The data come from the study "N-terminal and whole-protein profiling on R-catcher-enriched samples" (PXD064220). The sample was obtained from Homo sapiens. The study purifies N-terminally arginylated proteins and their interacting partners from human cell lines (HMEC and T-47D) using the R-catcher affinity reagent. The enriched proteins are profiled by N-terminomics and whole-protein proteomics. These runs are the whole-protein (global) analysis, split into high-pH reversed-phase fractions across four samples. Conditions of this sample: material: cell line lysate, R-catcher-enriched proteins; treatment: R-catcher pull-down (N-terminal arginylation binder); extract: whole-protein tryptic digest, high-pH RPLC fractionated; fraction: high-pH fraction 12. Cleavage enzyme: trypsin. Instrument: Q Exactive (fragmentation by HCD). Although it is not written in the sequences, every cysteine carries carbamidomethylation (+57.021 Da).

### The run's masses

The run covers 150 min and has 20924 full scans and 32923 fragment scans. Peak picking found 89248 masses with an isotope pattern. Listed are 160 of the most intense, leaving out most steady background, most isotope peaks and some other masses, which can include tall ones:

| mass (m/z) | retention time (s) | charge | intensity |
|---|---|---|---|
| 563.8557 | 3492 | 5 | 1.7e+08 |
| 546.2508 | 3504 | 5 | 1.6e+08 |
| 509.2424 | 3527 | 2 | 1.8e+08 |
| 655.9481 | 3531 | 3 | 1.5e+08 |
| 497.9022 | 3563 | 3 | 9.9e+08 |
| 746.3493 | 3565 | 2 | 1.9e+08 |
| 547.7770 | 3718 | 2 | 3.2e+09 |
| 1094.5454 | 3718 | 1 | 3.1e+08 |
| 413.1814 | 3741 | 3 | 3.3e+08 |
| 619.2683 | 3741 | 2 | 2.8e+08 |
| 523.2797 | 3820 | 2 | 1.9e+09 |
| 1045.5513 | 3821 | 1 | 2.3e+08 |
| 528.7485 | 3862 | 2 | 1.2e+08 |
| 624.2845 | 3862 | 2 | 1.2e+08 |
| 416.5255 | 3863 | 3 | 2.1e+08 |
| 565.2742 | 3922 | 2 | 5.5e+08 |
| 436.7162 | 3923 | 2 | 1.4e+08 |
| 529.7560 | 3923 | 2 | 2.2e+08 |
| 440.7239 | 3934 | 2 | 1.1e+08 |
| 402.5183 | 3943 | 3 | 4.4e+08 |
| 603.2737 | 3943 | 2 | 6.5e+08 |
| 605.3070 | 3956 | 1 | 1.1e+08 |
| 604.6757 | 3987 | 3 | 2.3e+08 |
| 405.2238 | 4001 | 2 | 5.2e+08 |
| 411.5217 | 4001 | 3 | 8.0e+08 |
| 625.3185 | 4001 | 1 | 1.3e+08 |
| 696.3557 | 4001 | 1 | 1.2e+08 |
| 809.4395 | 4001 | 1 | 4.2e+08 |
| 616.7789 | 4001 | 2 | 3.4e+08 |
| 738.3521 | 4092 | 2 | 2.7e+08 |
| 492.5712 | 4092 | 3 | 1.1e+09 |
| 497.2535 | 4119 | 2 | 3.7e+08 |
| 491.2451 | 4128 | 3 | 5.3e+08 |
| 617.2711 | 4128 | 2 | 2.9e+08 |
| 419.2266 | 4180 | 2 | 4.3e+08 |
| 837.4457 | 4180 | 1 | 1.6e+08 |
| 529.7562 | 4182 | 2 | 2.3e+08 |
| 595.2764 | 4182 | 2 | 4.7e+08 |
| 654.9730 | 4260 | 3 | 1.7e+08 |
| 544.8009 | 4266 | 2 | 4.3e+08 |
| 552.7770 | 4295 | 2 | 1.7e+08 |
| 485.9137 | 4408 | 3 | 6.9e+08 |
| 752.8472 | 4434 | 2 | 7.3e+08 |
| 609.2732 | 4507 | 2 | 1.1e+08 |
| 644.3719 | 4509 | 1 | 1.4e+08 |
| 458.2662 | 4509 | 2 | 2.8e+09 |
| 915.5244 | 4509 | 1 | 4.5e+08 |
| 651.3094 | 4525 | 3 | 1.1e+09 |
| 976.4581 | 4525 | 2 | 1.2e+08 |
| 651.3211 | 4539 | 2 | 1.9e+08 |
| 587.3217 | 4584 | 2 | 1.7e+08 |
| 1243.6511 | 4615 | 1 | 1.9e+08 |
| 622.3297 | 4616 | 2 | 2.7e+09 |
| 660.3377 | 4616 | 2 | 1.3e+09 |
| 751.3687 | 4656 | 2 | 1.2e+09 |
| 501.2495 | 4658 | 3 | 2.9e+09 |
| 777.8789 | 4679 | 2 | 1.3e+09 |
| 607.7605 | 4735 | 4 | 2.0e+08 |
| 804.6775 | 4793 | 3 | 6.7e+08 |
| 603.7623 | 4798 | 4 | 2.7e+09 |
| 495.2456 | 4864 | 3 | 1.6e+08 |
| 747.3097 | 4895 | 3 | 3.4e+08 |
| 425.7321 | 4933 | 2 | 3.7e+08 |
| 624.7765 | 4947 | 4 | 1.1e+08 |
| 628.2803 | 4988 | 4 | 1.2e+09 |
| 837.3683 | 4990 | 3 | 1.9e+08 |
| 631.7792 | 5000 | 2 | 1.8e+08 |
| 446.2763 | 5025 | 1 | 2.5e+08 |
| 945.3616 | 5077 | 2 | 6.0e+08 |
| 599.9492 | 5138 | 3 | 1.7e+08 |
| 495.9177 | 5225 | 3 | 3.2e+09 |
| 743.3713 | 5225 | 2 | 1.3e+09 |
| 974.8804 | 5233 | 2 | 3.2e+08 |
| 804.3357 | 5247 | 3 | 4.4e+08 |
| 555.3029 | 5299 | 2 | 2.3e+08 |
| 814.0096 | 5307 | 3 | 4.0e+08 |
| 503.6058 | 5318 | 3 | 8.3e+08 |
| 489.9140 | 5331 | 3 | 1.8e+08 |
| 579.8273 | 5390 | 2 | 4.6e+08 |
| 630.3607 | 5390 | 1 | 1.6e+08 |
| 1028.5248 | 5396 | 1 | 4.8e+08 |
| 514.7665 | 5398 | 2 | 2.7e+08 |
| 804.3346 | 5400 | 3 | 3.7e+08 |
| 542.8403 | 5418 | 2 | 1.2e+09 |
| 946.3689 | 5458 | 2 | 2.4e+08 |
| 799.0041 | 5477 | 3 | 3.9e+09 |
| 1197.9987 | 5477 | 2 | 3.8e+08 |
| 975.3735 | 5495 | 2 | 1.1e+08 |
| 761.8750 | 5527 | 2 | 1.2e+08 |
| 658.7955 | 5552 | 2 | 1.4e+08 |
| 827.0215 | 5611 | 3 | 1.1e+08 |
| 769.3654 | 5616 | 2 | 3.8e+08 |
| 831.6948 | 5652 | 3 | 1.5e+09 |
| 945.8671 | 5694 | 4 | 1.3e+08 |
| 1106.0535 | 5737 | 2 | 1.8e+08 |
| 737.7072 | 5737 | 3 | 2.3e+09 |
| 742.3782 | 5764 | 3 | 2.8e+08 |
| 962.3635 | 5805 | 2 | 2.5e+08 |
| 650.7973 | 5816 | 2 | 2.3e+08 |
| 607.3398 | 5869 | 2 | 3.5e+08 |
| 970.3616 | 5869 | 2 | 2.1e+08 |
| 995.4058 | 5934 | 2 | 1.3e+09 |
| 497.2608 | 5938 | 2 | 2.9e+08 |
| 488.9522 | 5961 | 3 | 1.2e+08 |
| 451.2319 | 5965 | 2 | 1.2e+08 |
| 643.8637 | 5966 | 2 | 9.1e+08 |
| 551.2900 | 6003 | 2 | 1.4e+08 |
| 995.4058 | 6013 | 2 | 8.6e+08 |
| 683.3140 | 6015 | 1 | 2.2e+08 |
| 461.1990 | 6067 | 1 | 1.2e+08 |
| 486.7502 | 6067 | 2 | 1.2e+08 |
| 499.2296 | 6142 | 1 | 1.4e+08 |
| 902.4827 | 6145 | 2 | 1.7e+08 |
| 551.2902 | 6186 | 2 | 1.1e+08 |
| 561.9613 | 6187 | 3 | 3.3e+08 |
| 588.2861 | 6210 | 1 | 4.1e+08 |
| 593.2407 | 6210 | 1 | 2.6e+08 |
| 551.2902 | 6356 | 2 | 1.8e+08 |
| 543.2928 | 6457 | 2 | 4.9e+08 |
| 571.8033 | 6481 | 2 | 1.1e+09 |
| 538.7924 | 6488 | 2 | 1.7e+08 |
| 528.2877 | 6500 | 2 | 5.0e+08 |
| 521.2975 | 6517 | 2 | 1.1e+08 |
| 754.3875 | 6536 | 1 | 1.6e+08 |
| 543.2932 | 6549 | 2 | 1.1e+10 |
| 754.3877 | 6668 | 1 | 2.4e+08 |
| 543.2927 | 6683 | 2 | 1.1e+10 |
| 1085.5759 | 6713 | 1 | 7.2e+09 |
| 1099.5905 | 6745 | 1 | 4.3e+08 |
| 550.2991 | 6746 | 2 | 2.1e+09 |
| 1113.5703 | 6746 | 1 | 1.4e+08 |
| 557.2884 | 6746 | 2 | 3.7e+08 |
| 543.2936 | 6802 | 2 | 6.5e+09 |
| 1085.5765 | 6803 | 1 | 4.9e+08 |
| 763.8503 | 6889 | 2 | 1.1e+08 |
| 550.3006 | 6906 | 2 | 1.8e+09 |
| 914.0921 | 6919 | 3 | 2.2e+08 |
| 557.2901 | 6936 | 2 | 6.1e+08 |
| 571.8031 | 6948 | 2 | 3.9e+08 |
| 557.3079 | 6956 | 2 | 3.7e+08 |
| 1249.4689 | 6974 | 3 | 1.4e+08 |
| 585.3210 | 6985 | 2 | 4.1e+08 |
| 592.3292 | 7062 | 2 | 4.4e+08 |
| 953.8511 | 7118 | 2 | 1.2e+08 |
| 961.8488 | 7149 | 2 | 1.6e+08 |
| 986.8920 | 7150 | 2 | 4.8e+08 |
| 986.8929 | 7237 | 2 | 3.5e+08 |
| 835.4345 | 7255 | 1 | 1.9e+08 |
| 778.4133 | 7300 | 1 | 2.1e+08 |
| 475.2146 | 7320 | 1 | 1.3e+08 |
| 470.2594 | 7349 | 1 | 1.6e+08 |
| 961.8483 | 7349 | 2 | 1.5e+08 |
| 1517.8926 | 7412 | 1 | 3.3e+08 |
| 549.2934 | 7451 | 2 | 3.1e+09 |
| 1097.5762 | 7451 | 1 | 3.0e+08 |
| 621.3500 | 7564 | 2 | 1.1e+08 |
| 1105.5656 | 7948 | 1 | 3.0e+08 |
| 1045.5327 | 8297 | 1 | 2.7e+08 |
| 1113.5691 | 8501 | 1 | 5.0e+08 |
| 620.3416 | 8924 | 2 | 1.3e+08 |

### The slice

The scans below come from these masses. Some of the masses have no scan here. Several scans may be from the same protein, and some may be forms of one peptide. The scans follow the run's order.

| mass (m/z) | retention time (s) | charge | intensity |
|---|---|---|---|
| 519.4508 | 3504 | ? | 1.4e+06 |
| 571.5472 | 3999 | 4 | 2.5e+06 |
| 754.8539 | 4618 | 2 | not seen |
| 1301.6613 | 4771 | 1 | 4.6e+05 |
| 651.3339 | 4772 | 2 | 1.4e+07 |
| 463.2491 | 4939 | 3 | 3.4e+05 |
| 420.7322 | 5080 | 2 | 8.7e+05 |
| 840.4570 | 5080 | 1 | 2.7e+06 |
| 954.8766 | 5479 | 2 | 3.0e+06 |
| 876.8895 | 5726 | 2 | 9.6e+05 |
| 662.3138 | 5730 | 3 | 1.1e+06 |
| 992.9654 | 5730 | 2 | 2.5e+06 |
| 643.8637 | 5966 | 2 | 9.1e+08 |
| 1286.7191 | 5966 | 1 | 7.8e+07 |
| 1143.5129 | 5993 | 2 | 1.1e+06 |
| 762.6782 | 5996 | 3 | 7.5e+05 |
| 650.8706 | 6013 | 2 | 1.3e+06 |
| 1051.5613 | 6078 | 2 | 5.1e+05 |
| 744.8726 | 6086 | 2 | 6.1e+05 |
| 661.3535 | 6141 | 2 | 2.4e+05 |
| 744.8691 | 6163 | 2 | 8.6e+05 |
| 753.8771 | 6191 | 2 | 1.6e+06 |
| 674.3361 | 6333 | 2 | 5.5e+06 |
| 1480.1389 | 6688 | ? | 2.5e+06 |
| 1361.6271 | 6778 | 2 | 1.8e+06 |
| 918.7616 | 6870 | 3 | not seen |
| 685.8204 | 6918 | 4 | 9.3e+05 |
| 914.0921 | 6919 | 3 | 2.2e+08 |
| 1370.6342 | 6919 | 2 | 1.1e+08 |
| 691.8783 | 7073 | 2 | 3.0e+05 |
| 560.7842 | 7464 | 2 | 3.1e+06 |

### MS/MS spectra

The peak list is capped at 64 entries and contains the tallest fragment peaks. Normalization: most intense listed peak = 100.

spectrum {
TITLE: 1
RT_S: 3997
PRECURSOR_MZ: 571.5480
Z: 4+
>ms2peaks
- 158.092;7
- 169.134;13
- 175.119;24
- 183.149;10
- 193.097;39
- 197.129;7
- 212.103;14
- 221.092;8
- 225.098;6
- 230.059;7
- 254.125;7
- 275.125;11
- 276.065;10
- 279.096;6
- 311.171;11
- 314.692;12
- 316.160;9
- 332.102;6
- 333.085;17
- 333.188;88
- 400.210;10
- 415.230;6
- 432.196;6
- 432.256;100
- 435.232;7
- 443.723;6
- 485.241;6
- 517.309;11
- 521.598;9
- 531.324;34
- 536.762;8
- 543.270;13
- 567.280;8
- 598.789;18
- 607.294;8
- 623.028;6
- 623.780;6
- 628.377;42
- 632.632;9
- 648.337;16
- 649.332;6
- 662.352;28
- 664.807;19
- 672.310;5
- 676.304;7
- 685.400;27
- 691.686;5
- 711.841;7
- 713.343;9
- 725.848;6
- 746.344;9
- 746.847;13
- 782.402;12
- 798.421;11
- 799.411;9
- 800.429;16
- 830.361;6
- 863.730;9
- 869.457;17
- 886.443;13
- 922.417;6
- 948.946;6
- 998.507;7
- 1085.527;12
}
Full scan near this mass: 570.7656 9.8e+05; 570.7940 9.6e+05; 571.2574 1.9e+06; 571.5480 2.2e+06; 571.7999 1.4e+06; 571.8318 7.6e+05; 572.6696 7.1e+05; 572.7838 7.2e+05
Matched peaks: none
Candidates, best first: unidentified

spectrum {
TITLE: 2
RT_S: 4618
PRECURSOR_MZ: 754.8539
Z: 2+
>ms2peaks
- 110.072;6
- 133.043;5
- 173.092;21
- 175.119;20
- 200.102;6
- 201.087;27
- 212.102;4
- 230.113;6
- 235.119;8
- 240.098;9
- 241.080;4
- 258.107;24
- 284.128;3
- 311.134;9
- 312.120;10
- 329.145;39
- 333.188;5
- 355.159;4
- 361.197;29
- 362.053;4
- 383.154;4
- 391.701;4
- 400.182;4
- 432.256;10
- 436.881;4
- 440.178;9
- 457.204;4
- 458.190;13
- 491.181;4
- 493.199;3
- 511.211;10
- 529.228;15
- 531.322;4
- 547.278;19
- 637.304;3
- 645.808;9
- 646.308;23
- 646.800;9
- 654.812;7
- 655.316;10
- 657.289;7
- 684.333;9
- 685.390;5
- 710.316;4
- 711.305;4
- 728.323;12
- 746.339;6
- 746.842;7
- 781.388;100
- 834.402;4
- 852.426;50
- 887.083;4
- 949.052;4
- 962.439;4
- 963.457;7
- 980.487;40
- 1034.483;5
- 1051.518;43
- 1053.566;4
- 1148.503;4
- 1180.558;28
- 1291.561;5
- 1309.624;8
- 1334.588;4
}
Matched peaks: 175.12 -> y1 | 361.20 -> y2 | 547.28 -> y3 | 684.33 -> y4 | 781.39 -> y5 | 852.43 -> y6 | 980.49 -> y7 | 1051.52 -> y8 | 1180.56 -> y9 | 654.81 -> y10^2 | 201.09 -> b2 | 329.15 -> b3 | 458.19 -> b4 | 529.23 -> b5 | 657.29 -> b6 | 728.32 -> b7 | 962.44 -> b9 | 1148.50 -> b10 | 1334.59 -> b11 | 963.46 -> y7-17 | 1034.48 -> y8-17 | 645.81 -> y10-18^2 | 646.31 -> y10-17^2 | 311.13 -> b3-18 | 312.12 -> b3-17 | 440.18 -> b4-18 | 511.21 -> b5-18 | 710.32 -> b7-18 | 711.31 -> b7-17 | 173.09 -> a2 | 746.34 -> p-17^2 | 200.10 -> internal-AQ | 230.11 -> internal-EQ-28 | 235.12 -> internal-PH | 240.10 -> internal-EQ-18 | 258.11 -> internal-EQ | 400.18 -> internal-EAQA | 457.20 -> internal-QEAQ | 110.07 -> Imm-H | 655.32 -> y10^2 iso1 | 746.84 -> p-17^2 iso1
Candidates, best first:
1. AEQEAQAPHWWR - 0.99

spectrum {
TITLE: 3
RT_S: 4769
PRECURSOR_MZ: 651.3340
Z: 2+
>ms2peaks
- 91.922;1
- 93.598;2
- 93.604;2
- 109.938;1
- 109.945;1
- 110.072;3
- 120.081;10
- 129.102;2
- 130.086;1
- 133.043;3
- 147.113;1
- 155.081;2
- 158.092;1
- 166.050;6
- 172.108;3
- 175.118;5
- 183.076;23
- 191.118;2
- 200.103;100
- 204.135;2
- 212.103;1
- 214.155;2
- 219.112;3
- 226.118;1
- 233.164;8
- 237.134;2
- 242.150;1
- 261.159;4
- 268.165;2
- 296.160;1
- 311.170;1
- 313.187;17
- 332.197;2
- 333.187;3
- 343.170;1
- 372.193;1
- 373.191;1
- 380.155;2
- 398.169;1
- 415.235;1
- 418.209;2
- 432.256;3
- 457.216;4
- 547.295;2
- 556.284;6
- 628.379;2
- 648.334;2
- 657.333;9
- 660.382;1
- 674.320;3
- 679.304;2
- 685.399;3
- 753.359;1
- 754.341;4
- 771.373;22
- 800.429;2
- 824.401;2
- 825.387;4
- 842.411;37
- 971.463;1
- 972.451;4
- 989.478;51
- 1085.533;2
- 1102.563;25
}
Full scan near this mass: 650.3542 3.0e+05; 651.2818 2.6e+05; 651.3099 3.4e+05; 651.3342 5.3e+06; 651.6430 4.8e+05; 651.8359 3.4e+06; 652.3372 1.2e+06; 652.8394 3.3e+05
Matched peaks: 175.12 -> y1 | 457.22 -> y4 | 556.28 -> y5 | 657.33 -> y6 | 771.37 -> y7 | 842.41 -> y8 | 989.48 -> y9 | 1102.56 -> y10 | 200.10 -> b2 | 313.19 -> b3 | 158.09 -> y1-17 | 343.17 -> y3-17 | 753.36 -> y7-18 | 754.34 -> y7-17 | 824.40 -> y8-18 | 825.39 -> y8-17 | 971.46 -> y9-18 | 972.45 -> y9-17 | 1085.53 -> y10-17 | 183.08 -> b2-17 | 296.16 -> b3-17 | 172.11 -> a2 | 191.12 -> internal-FA-28 | 214.16 -> internal-QI-28 | 219.11 -> internal-FA | 233.16 -> internal-IF-28 | 242.15 -> internal-QI | 261.16 -> internal-IF | 332.20 -> internal-IFA | 120.08 -> Imm-F
Candidates, best first:
1. AQIFANTVD(-18.01)NAR - 0.90

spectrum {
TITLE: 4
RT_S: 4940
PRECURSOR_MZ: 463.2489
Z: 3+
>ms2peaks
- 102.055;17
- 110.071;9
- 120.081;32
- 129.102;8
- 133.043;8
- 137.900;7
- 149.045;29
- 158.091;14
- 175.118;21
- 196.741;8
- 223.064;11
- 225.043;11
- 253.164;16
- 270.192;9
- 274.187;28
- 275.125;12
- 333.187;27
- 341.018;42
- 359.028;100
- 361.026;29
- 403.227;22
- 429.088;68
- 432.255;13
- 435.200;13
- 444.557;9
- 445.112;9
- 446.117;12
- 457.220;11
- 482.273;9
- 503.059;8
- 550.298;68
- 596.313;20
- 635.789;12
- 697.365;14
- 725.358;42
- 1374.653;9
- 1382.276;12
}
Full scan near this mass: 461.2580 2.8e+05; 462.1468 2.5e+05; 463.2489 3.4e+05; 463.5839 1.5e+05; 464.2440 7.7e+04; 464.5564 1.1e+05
Matched peaks: 175.12 -> y1 | 274.19 -> y2 | 403.23 -> y3 | 550.30 -> y4 | 270.19 -> b2 | 482.27 -> b4 | 596.31 -> b5 | 725.36 -> b6 | 158.09 -> y1-17 | 253.16 -> b2-17 | 697.37 -> a6 | 102.06 -> Imm-E | 120.08 -> Imm-F
Candidates, best first:
1. IRPDNELFEVR - 0.99

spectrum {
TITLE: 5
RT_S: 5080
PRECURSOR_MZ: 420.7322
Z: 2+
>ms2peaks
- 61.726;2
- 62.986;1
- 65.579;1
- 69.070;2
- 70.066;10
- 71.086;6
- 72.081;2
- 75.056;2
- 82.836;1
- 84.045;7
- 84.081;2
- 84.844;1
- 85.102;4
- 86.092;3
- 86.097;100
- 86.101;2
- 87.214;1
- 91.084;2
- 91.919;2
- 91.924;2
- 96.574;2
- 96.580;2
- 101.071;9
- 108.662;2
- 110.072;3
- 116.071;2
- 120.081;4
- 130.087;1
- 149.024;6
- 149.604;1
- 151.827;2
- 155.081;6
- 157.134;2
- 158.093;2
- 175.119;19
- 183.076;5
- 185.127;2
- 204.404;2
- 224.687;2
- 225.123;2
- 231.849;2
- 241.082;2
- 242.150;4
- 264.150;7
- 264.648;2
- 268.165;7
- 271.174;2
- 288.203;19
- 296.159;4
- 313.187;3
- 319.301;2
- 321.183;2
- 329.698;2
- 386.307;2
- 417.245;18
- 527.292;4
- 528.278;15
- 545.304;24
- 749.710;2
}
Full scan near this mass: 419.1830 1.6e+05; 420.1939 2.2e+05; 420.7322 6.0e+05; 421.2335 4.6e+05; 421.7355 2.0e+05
Matched peaks: 175.12 -> y1 | 288.20 -> y2 | 417.25 -> y3 | 545.30 -> y4 | 329.70 -> y5^2 | 183.08 -> b2 | 296.16 -> b3 | 158.09 -> y1-17 | 271.17 -> y2-17 | 527.29 -> y4-18 | 528.28 -> y4-17 | 264.15 -> y4-18^2 | 321.18 -> y5-17^2 | 84.05 -> a1 | 155.08 -> a2 | 268.17 -> a3 | 157.13 -> internal-AI-28 | 185.13 -> internal-AI | 242.15 -> internal-IQ | 313.19 -> internal-AIQ | 86.10 -> Imm-L/I | 101.07 -> Imm-Q
Candidates, best first:
1. (-17.03)-QAIQELR - 0.95

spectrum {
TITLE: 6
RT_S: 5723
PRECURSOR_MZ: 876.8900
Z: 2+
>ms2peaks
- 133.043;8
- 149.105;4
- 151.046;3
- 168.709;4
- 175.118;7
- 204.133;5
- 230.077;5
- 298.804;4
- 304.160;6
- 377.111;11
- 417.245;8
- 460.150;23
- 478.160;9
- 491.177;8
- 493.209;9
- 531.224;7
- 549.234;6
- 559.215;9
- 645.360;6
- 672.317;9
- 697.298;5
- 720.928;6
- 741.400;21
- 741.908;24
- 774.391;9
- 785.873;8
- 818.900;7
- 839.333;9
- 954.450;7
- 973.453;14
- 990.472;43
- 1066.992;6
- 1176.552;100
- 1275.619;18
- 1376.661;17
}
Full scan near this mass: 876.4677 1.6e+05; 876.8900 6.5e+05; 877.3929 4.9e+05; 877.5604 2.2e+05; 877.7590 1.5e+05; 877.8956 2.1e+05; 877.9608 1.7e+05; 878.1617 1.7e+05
Matched peaks: 175.12 -> y1 | 304.16 -> y2 | 417.25 -> y3 | 645.36 -> y5 | 774.39 -> y6 | 990.47 -> y8 | 1176.55 -> y9 | 1275.62 -> y10 | 1376.66 -> y11 | 230.08 -> b2 | 377.11 -> b3 | 478.16 -> b4 | 973.45 -> y8-17 | 460.15 -> b4-18 | 559.22 -> b5-18
Candidates, best first:
1. NDM(+15.99)TVWSEEVEIER - 0.99

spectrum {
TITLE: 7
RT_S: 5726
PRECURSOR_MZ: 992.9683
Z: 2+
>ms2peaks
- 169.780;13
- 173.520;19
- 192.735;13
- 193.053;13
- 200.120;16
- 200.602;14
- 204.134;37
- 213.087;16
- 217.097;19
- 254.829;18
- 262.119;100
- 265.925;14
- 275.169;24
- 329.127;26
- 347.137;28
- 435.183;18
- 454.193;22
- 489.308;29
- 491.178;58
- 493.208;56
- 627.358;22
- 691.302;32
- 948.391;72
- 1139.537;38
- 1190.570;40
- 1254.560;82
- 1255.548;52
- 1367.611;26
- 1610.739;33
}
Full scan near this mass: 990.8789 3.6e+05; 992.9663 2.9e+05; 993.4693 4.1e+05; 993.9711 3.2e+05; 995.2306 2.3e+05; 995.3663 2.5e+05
Matched peaks: 275.17 -> y2 | 489.31 -> y4 | 1139.54 -> y10 | 1254.56 -> y11 | 1610.74 -> y15 | 262.12 -> b2 | 1190.57 -> y11-64
Candidates, best first:
1. FNLGDALDSSNSM(+15.99)QTIQK - 0.90

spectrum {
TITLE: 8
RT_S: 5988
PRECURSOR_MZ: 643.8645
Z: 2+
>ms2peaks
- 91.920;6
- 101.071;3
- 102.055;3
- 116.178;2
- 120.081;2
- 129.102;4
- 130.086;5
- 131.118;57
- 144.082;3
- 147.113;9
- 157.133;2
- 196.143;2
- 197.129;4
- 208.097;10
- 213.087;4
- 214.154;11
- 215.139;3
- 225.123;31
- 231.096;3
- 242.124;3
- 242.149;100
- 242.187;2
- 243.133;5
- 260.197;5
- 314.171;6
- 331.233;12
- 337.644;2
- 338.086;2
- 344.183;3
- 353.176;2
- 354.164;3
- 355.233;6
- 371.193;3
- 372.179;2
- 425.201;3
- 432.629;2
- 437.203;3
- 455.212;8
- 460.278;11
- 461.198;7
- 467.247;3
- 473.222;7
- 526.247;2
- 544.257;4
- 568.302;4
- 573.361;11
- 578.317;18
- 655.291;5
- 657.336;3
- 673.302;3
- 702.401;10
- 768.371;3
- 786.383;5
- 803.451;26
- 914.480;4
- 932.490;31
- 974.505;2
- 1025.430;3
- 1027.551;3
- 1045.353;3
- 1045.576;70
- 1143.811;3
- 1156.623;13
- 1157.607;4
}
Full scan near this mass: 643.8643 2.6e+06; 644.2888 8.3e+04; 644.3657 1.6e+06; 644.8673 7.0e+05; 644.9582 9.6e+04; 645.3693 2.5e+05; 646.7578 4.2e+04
Matched peaks: 147.11 -> y1 | 260.20 -> y2 | 331.23 -> y3 | 460.28 -> y4 | 573.36 -> y5 | 702.40 -> y6 | 803.45 -> y7 | 932.49 -> y8 | 1045.58 -> y9 | 242.15 -> b2 | 355.23 -> b3 | 129.10 -> y1-18 | 130.09 -> y1-17 | 242.19 -> y2-18 | 914.48 -> y8-18 | 1027.55 -> y9-18 | 1156.62 -> y10-17 | 578.32 -> y10-18^2 | 225.12 -> b2-17 | 467.25 -> b4-17 | 568.30 -> b5-17 | 214.15 -> a2 | 213.09 -> internal-ET-18 | 215.14 -> internal-LE-28 | 231.10 -> internal-ET | 243.13 -> internal-LE | 314.17 -> internal-IEA | 344.18 -> internal-LET | 371.19 -> internal-QLE | 473.22 -> internal-LETE | 101.07 -> Imm-Q | 102.06 -> Imm-E
Candidates, best first:
1. LQLETEIEALK - 0.99

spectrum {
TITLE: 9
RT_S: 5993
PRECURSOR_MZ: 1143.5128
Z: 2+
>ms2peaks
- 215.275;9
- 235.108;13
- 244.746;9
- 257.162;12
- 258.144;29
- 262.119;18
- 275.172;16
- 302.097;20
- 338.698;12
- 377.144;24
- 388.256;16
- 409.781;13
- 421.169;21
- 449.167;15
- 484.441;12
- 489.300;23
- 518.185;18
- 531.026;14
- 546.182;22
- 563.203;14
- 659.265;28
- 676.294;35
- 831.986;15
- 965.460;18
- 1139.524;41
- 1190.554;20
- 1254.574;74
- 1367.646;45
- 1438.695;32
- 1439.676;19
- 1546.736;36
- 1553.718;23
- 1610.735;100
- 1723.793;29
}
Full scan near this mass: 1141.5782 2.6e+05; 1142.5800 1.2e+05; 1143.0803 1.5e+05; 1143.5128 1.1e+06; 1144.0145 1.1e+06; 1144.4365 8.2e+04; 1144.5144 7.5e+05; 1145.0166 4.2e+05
Against scan 7, this peptide measures about 301.09 Da heavier. Recurring here: scan 7's y2, y4, y10, y11 and y15. Moved by the same mass: scan 7's b2 to 563.20 (b5 here).
Matched peaks: 275.17 -> y2 | 388.26 -> y3 | 489.30 -> y4 | 965.46 -> y8 | 1139.52 -> y10 | 1254.57 -> y11 | 1367.65 -> y12 | 1438.70 -> y13 | 1553.72 -> y14 | 1610.74 -> y15 | 1723.79 -> y16 | 302.10 -> b3 | 449.17 -> b4 | 563.20 -> b5 | 676.29 -> b6 | 257.16 -> y2-18 | 258.14 -> y2-17 | 1546.74 -> y15-64 | 546.18 -> b5-17 | 659.27 -> b6-17 | 421.17 -> a4 | 262.12 -> internal-FN | 377.14 -> internal-DFN
Candidates, best first:
1. GEDFNLGDALDSSNSM(+15.99)QTIQK - 0.99

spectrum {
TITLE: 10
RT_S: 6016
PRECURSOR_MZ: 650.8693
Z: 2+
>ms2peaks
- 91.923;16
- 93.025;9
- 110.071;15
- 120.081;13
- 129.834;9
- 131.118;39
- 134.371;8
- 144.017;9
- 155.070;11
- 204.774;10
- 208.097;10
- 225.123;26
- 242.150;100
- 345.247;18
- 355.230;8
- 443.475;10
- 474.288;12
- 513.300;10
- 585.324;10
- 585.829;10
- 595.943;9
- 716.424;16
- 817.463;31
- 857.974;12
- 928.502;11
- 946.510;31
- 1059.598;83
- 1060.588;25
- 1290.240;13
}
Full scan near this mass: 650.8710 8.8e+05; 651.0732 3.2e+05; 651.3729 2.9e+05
Matched peaks: 474.29 -> y4 | 716.42 -> y6 | 817.46 -> y7 | 946.51 -> y8 | 1059.60 -> y9 | 242.15 -> b2 | 355.23 -> b3 | 585.32 -> b5 | 928.50 -> y8-18 | 225.12 -> b2-17
Candidates, best first:
1. LQLETEIE(+14.02)ALK - 0.35
2. LQLETEIEALK(+14.02) - 0.25

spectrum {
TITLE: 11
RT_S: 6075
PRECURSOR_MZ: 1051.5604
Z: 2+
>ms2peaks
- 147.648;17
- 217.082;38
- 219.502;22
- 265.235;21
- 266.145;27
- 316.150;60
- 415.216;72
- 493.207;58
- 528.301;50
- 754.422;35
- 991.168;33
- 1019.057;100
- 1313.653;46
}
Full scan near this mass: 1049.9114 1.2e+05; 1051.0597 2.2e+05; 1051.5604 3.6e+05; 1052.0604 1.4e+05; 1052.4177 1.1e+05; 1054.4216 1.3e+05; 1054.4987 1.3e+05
Matched peaks: 1313.65 -> y12 | 217.08 -> b2 | 316.15 -> b3 | 415.22 -> b4 | 528.30 -> b5 | 754.42 -> y7-64 | 1019.06 -> p-64^2
Candidates, best first:
1. SEVVILFSAHSLPM(+15.99)SVVNR picked at isotope +1 - 0.90

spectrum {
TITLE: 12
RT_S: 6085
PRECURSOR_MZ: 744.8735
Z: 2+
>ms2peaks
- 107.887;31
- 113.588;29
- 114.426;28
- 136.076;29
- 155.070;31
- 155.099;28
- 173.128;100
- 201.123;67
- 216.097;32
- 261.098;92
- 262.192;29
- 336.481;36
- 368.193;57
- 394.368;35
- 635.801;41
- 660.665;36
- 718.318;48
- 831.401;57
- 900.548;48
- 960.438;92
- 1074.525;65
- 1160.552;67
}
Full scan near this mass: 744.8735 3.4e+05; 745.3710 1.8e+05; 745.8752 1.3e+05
Matched peaks: 718.32 -> y6 | 831.40 -> y7 | 960.44 -> y8 | 1160.55 -> y10 | 201.12 -> b2 | 635.80 -> y11-18^2 | 173.13 -> a2 | 216.10 -> internal-QS
Candidates, best first:
1. TVQSLEIDLD(-18.01)SMR - 0.15
2. TVQSLEID(-18.01)LDSMR - 0.15

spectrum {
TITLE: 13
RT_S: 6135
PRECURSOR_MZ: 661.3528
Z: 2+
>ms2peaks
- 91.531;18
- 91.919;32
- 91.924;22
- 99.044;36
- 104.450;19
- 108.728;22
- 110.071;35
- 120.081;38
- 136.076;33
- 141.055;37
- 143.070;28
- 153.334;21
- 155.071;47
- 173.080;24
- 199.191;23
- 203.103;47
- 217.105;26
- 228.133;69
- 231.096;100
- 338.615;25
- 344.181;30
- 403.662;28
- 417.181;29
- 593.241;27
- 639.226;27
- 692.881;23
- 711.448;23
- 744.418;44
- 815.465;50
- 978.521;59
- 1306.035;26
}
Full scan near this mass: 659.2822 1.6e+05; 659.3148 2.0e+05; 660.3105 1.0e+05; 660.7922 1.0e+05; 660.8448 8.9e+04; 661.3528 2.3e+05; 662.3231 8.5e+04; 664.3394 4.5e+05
Matched peaks: 744.42 -> y6 | 815.47 -> y7 | 978.52 -> y8 | 231.10 -> b2 | 344.18 -> b3 | 203.10 -> a2 | 136.08 -> Imm-Y
Candidates, best first:
1. TELYAVIDIER - 0.90

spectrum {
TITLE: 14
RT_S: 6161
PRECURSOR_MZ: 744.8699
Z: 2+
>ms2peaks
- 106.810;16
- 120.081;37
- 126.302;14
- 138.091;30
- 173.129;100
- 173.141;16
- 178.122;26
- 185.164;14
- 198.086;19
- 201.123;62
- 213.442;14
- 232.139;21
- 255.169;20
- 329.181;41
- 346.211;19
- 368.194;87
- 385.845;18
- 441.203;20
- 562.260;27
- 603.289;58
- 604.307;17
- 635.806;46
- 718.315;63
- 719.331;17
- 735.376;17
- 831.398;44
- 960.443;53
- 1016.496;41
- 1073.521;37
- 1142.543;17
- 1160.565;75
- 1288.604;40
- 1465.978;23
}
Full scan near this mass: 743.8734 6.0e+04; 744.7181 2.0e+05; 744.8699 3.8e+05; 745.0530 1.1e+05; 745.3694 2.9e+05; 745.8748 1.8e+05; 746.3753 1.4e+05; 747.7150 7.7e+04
Matched peaks: 603.29 -> y5 | 718.32 -> y6 | 831.40 -> y7 | 960.44 -> y8 | 1073.52 -> y9 | 1160.57 -> y10 | 1288.60 -> y11 | 201.12 -> b2 | 329.18 -> b3 | 1142.54 -> y10-18 | 635.81 -> y11-18^2 | 173.13 -> a2
Candidates, best first:
1. TVQSLEIDLD(-18.01)SMR - 0.65
2. TVQSLEIDLDS(-18.01)MR - 0.20

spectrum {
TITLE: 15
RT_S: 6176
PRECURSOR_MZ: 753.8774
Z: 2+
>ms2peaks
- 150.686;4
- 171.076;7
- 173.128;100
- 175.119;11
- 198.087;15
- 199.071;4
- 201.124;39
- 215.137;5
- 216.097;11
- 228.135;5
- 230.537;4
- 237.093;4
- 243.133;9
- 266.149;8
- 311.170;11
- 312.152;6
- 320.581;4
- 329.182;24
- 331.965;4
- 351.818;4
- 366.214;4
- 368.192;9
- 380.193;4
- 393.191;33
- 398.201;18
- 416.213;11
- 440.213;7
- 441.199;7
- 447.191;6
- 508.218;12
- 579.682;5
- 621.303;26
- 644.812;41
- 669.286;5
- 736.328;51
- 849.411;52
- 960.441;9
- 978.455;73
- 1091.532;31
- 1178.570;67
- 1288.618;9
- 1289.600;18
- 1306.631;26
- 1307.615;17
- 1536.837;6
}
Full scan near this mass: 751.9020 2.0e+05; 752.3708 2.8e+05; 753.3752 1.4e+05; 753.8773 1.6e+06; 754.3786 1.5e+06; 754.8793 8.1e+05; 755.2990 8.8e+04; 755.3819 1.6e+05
Matched peaks: 175.12 -> y1 | 393.19 -> y3 | 508.22 -> y4 | 621.30 -> y5 | 736.33 -> y6 | 849.41 -> y7 | 978.46 -> y8 | 1091.53 -> y9 | 1178.57 -> y10 | 1306.63 -> y11 | 201.12 -> b2 | 329.18 -> b3 | 416.21 -> b4 | 960.44 -> y8-18 | 1288.62 -> y11-18 | 1289.60 -> y11-17 | 644.81 -> y11-18^2 | 311.17 -> b3-18 | 312.15 -> b3-17 | 398.20 -> b4-18 | 173.13 -> a2 | 198.09 -> internal-QS-18 | 215.14 -> internal-LE-28 | 216.10 -> internal-QS | 228.14 -> internal-VQ | 243.13 -> internal-LE | 447.19 -> internal-LDSM
Candidates, best first:
1. TVQSLEIDLDSMR - 0.99

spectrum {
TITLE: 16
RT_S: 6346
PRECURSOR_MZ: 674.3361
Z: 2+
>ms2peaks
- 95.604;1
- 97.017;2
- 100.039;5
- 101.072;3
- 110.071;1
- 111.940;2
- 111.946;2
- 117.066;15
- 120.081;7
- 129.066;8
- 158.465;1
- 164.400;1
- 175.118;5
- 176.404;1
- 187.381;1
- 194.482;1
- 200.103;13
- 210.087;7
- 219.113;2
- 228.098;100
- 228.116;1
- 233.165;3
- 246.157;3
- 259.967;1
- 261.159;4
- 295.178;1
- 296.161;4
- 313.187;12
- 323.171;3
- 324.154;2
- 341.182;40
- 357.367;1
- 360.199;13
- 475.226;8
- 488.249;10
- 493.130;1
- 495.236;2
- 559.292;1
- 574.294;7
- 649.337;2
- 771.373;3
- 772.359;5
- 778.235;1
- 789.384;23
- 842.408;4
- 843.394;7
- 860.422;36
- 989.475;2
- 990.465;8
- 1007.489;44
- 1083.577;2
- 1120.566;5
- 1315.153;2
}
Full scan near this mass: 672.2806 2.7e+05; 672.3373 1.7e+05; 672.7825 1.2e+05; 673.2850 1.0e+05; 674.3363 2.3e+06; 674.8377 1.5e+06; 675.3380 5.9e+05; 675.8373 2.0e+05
Matched peaks: 175.12 -> y1 | 246.16 -> y2 | 360.20 -> y3 | 475.23 -> y4 | 574.29 -> y5 | 789.38 -> y7 | 860.42 -> y8 | 1007.49 -> y9 | 1120.57 -> y10 | 100.04 -> b1 | 228.10 -> b2 | 341.18 -> b3 | 488.25 -> b4 | 559.29 -> b5 | 771.37 -> y7-18 | 772.36 -> y7-17 | 842.41 -> y8-18 | 843.39 -> y8-17 | 989.48 -> y9-18 | 990.47 -> y9-17 | 210.09 -> b2-18 | 323.17 -> b3-18 | 324.15 -> b3-17 | 200.10 -> a2 | 313.19 -> a3 | 219.11 -> internal-FA | 233.17 -> internal-IF-28 | 261.16 -> internal-IF | 101.07 -> Imm-Q | 120.08 -> Imm-F
Candidates, best first:
1. (+27.99)-AQIFANTVDNAR - 0.85

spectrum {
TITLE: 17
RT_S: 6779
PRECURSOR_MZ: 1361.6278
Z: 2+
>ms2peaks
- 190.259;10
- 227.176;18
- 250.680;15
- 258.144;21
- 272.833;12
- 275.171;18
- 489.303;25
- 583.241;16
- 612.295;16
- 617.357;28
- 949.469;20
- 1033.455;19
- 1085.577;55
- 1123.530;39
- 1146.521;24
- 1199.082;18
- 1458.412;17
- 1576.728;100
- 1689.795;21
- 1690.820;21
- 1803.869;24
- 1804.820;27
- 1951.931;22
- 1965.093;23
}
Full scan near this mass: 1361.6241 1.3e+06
Matched peaks: 275.17 -> y2 | 489.30 -> y4 | 617.36 -> y5 | 949.47 -> y8 | 1123.53 -> y10 | 1576.73 -> y15 | 1689.80 -> y16 | 1803.87 -> y17 | 227.18 -> b2 | 1033.46 -> b9 | 1146.52 -> b10 | 258.14 -> y2-17
Candidates, best first:
1. LLEDGEDFNLGD(-18.01)ALDSSNSMQTIQK - 0.20
2. LLEDGEDFNLGDALD(-18.01)SSNSMQTIQK - 0.20

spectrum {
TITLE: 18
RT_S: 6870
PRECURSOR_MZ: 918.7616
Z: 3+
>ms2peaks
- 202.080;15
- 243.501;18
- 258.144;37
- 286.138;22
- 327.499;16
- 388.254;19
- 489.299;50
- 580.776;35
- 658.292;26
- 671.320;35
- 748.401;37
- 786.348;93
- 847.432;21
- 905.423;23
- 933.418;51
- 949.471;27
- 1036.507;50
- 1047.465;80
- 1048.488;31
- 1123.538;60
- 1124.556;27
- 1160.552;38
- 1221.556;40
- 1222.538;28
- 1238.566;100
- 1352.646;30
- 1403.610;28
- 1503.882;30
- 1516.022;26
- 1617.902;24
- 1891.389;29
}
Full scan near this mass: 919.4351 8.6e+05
Matched peaks: 388.25 -> y3 | 489.30 -> y4 | 748.40 -> y6 | 949.47 -> y8 | 1036.51 -> y9 | 1123.54 -> y10 | 1238.57 -> y11 | 671.32 -> b6 | 786.35 -> b7 | 933.42 -> b8 | 1047.47 -> b9 | 1160.55 -> b10 | 258.14 -> y2-17 | 905.42 -> a8 | 202.08 -> internal-SN | 286.14 -> internal-LGD
Candidates, best first:
1. LLE(+14.02)DGEDFNLGDALDSSNSMQTIQK - 0.25
2. LLEDGE(+14.02)DFNLGDALDSSNSMQTIQK - 0.25
3. LLED(+14.02)GEDFNLGDALDSSNSMQTIQK - 0.25
4. LLEDGED(+14.02)FNLGDALDSSNSMQTIQK - 0.10

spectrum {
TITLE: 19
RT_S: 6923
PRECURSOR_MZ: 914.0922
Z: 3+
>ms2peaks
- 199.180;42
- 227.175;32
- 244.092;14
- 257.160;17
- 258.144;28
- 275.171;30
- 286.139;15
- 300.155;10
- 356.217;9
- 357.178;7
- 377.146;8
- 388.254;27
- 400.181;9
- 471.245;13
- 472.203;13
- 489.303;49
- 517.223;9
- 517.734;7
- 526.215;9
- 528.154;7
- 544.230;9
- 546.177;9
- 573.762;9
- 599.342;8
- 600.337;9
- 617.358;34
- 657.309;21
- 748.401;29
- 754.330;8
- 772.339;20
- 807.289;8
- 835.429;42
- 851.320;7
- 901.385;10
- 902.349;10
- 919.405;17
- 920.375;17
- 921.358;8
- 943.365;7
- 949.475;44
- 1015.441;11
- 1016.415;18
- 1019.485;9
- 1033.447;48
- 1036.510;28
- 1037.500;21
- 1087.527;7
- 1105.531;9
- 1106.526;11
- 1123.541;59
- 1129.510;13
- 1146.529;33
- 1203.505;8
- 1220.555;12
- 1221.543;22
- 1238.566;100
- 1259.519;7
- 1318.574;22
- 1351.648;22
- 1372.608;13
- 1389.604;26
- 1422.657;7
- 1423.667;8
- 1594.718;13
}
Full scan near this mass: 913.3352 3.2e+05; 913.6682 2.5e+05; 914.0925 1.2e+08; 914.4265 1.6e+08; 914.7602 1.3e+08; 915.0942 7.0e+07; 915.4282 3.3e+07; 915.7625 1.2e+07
Relative to scan 9, the neutral mass is about 454.24 Da heavier. The peaks in common include scan 9's y2, y3 and y4.
Matched peaks: 275.17 -> y2 | 388.25 -> y3 | 489.30 -> y4 | 617.36 -> y5 | 748.40 -> y6 | 835.43 -> y7 | 949.48 -> y8 | 1036.51 -> y9 | 1123.54 -> y10 | 1238.57 -> y11 | 1351.65 -> y12 | 1594.72 -> y15 | 227.18 -> b2 | 356.22 -> b3 | 471.25 -> b4 | 657.31 -> b6 | 772.34 -> b7 | 919.41 -> b8 | 1033.45 -> b9 | 1146.53 -> b10 | 1318.57 -> b12 | 1389.60 -> b13 | 257.16 -> y2-18 | 258.14 -> y2-17 | 599.34 -> y5-18 | 600.34 -> y5-17 | 1019.49 -> y9-17 | 1105.53 -> y10-18 | 1106.53 -> y10-17 | 1220.56 -> y11-18 | 1221.54 -> y11-17 | 754.33 -> b7-18 | 901.39 -> b8-18 | 1015.44 -> b9-18 | 1016.42 -> b9-17 | 1129.51 -> b10-17 | 199.18 -> a2 | 244.09 -> internal-GDA | 286.14 -> internal-LGD | 300.16 -> internal-DAL | 357.18 -> internal-LGDA | 377.15 -> internal-DFN | 400.18 -> internal-NLGD
Candidates, best first:
1. LLEDGEDFNLGDALDSSNSMQTIQK - 0.99

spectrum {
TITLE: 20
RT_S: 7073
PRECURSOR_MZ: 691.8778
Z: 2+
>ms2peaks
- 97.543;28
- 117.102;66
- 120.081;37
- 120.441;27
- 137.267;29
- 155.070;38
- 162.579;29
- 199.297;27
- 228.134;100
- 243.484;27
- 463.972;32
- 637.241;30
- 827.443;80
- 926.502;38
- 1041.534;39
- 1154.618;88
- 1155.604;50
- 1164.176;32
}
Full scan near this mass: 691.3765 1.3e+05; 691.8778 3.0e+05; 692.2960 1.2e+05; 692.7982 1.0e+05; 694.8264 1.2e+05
Matched peaks: none
Candidates, best first: not identified

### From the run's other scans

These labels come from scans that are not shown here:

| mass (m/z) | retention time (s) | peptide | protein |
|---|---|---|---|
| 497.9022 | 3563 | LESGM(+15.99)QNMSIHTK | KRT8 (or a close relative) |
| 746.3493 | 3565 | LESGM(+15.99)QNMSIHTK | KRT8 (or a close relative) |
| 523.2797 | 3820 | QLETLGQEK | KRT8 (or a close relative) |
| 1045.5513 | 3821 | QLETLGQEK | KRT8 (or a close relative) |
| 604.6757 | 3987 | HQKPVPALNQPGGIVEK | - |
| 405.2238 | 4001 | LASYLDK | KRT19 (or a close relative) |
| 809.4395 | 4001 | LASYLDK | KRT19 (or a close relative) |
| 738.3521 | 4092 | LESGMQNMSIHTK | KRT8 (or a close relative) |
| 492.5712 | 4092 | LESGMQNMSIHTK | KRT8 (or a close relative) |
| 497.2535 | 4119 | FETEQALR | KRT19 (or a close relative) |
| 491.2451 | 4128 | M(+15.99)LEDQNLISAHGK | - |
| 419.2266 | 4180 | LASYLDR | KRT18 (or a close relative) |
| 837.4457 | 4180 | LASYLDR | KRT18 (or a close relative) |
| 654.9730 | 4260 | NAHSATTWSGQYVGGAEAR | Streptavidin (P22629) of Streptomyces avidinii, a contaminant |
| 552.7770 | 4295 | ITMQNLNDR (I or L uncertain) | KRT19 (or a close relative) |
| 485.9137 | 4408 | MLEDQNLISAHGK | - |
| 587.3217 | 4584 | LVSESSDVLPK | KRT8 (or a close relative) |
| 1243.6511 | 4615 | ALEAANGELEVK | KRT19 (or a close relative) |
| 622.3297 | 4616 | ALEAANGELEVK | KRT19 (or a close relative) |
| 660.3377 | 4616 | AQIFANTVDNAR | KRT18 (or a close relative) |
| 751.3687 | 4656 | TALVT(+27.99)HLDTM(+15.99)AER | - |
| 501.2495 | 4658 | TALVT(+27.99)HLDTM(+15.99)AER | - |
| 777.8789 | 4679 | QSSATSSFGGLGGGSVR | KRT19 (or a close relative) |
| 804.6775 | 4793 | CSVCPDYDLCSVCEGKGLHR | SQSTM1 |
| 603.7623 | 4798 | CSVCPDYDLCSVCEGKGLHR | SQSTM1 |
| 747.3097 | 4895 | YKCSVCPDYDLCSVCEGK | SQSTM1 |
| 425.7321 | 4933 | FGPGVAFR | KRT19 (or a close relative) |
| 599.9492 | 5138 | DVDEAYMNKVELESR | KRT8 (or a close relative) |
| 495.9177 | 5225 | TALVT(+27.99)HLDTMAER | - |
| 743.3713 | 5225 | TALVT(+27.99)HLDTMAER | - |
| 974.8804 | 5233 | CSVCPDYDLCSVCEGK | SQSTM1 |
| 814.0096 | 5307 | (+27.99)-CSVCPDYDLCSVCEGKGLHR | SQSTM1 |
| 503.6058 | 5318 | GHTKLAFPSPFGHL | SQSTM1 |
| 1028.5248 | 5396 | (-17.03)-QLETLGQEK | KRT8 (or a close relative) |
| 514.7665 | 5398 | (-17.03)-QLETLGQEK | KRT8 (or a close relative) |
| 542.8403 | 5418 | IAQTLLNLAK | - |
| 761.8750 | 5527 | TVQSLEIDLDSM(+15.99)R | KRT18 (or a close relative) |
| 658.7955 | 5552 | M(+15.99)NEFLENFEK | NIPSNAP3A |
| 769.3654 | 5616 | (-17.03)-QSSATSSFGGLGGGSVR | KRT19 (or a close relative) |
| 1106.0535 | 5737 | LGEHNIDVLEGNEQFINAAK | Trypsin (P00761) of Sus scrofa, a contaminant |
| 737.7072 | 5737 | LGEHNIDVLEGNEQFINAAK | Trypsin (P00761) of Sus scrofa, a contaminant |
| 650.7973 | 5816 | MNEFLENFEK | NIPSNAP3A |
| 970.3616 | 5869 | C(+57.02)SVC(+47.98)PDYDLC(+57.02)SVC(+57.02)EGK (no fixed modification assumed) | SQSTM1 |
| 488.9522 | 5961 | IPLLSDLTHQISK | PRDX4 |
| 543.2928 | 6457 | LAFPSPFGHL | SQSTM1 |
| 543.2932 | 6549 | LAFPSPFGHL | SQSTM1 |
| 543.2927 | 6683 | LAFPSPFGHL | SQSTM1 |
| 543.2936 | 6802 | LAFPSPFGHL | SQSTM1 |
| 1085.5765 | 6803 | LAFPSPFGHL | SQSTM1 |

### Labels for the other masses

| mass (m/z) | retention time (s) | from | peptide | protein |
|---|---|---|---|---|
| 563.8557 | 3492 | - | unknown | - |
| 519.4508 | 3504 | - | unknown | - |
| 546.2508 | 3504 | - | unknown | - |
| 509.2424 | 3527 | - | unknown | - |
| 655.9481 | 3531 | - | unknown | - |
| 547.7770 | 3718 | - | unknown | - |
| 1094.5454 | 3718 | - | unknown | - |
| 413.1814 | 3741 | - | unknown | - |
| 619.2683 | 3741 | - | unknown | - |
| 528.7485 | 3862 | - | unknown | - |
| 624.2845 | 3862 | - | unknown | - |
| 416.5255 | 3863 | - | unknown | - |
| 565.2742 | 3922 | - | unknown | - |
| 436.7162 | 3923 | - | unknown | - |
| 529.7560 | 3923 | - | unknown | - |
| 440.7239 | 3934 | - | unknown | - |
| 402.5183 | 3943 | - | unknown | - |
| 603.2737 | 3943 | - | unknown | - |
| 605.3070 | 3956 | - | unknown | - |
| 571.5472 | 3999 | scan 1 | unknown | - |
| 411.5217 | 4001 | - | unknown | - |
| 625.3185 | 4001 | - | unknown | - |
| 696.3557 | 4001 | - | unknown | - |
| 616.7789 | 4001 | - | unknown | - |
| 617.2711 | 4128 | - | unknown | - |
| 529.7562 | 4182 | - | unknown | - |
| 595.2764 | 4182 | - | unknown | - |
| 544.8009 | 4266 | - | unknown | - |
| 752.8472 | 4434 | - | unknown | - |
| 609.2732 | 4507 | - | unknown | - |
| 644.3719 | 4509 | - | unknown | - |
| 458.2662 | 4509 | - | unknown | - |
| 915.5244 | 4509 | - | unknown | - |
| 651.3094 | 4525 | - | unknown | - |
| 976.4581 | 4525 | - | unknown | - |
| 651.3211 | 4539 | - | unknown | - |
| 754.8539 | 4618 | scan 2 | AEQEAQAPHWWR | MRPL38 |
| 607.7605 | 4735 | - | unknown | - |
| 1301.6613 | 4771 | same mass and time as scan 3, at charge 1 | AQIFANTVD(-18.01)NAR | KRT18 (or a close relative) |
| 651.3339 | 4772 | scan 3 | AQIFANTVD(-18.01)NAR | KRT18 (or a close relative) |
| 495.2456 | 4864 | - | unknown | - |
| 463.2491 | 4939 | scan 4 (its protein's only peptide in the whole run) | IRPDNELFEVR | GOLGA1 (rests on one peptide) |
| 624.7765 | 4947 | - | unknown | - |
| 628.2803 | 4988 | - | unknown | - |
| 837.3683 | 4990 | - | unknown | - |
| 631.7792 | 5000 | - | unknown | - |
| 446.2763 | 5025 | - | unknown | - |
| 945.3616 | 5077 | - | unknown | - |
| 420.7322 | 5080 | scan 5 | (-17.03)-QAIQELR | MRPL38 (or a close relative) |
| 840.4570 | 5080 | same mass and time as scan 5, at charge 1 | (-17.03)-QAIQELR | MRPL38 (or a close relative) |
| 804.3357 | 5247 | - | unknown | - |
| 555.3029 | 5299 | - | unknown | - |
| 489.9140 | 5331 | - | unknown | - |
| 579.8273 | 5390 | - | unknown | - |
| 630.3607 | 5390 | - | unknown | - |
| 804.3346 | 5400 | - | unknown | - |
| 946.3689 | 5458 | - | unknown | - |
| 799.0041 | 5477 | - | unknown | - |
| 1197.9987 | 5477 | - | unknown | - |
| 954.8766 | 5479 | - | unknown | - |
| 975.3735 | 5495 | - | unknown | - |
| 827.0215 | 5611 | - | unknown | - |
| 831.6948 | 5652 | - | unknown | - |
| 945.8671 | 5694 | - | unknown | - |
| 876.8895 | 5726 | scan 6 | NDM(+15.99)TVWSEEVEIER | MMADHC |
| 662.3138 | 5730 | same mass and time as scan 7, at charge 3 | FNLGDALDSSNSM(+15.99)QTIQK | KRT18 (or a close relative) |
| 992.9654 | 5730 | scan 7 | FNLGDALDSSNSM(+15.99)QTIQK | KRT18 (or a close relative) |
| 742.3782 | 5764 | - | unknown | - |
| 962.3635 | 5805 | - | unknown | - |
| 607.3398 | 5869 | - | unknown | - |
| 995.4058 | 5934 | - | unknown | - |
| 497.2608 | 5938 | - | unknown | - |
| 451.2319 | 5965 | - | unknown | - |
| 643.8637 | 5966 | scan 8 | LQLETEIEALK | KRT18 (or a close relative) |
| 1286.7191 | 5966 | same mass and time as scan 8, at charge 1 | LQLETEIEALK | KRT18 (or a close relative) |
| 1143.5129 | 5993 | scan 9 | GEDFNLGDALDSSNSM(+15.99)QTIQK | KRT18 (or a close relative) |
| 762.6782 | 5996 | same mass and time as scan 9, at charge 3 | GEDFNLGDALDSSNSM(+15.99)QTIQK | KRT18 (or a close relative) |
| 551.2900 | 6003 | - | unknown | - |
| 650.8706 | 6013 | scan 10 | LQLETEIE(+14.02)ALK (only a guess) | KRT18 (or a close relative), if the peptide is right |
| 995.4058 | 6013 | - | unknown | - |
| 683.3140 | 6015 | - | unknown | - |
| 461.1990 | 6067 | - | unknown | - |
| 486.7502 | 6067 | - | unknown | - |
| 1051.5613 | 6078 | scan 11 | SEVVILFSAHSLPM(+15.99)SVVNR picked at isotope +1 | FECH |
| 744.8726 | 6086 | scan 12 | TVQSLEIDLD(-18.01)SMR (only a guess) | KRT18 (or a close relative), if the peptide is right |
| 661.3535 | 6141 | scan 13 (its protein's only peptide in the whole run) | TELYAVIDIER | FRS2 (rests on one peptide) |
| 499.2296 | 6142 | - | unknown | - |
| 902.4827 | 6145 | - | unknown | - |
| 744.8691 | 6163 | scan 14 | TVQSLEIDLD(-18.01)SMR (site uncertain) | KRT18 (or a close relative) |
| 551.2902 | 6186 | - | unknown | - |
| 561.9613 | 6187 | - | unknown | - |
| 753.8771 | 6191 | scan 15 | TVQSLEIDLDSMR | KRT18 (or a close relative) |
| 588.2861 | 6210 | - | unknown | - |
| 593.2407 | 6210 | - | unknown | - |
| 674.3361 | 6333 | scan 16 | (+27.99)-AQIFANTVDNAR | KRT18 (or a close relative) |
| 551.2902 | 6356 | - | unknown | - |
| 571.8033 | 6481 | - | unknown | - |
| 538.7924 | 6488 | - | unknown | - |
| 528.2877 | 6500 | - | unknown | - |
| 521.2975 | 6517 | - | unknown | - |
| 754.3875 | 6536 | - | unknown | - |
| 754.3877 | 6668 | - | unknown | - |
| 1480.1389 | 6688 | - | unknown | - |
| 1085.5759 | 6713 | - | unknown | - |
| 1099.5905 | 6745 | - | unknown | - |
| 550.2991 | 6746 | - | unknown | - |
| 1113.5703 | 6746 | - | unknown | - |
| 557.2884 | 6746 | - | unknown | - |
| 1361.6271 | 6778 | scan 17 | LLEDGEDFNLGD(-18.01)ALDSSNSMQTIQK (only a guess) | KRT18 (or a close relative), if the peptide is right |
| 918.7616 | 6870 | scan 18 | LLE(+14.02)DGEDFNLGDALDSSNSMQTIQK (site uncertain) | KRT18 (or a close relative) |
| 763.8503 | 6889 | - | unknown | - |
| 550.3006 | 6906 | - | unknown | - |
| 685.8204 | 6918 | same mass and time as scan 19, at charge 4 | LLEDGEDFNLGDALDSSNSMQTIQK | KRT18 (or a close relative) |
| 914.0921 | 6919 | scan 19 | LLEDGEDFNLGDALDSSNSMQTIQK | KRT18 (or a close relative) |
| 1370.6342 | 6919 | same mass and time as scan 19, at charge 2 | LLEDGEDFNLGDALDSSNSMQTIQK | KRT18 (or a close relative) |
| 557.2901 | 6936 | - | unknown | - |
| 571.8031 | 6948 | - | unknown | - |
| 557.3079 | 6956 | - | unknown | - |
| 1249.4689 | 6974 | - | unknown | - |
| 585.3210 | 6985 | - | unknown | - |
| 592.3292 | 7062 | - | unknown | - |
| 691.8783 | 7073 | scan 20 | unknown | - |
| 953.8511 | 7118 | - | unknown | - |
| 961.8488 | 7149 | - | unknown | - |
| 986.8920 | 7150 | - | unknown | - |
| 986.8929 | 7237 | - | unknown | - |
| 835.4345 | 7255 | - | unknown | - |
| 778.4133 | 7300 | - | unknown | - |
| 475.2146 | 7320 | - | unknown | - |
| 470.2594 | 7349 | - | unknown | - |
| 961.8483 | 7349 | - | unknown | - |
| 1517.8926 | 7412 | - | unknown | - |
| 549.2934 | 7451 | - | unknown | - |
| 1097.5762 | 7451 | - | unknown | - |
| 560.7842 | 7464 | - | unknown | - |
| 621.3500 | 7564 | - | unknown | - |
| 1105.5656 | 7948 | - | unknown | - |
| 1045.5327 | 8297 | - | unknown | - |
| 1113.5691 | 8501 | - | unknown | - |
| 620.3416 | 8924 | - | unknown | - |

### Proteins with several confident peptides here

- Scans 2 and 5: 2 peptides of Large ribosomal subunit protein mL38 (MRPL38, Q96DV4). These scans cover residues 61-72 and 108-114 of its 380 residues. 1 of the peptides could also come from a close relative.
- Scans 3, 7, 8, 9, 14, 15, 16, 18 and 19: 6 peptides of Keratin, type I cytoskeletal 18 (KRT18, P05783). These scans cover residues 138-149, 197-207, 302-314 and 383-407 of its 430 residues. Scans 10, 12 and 17 may belong here too.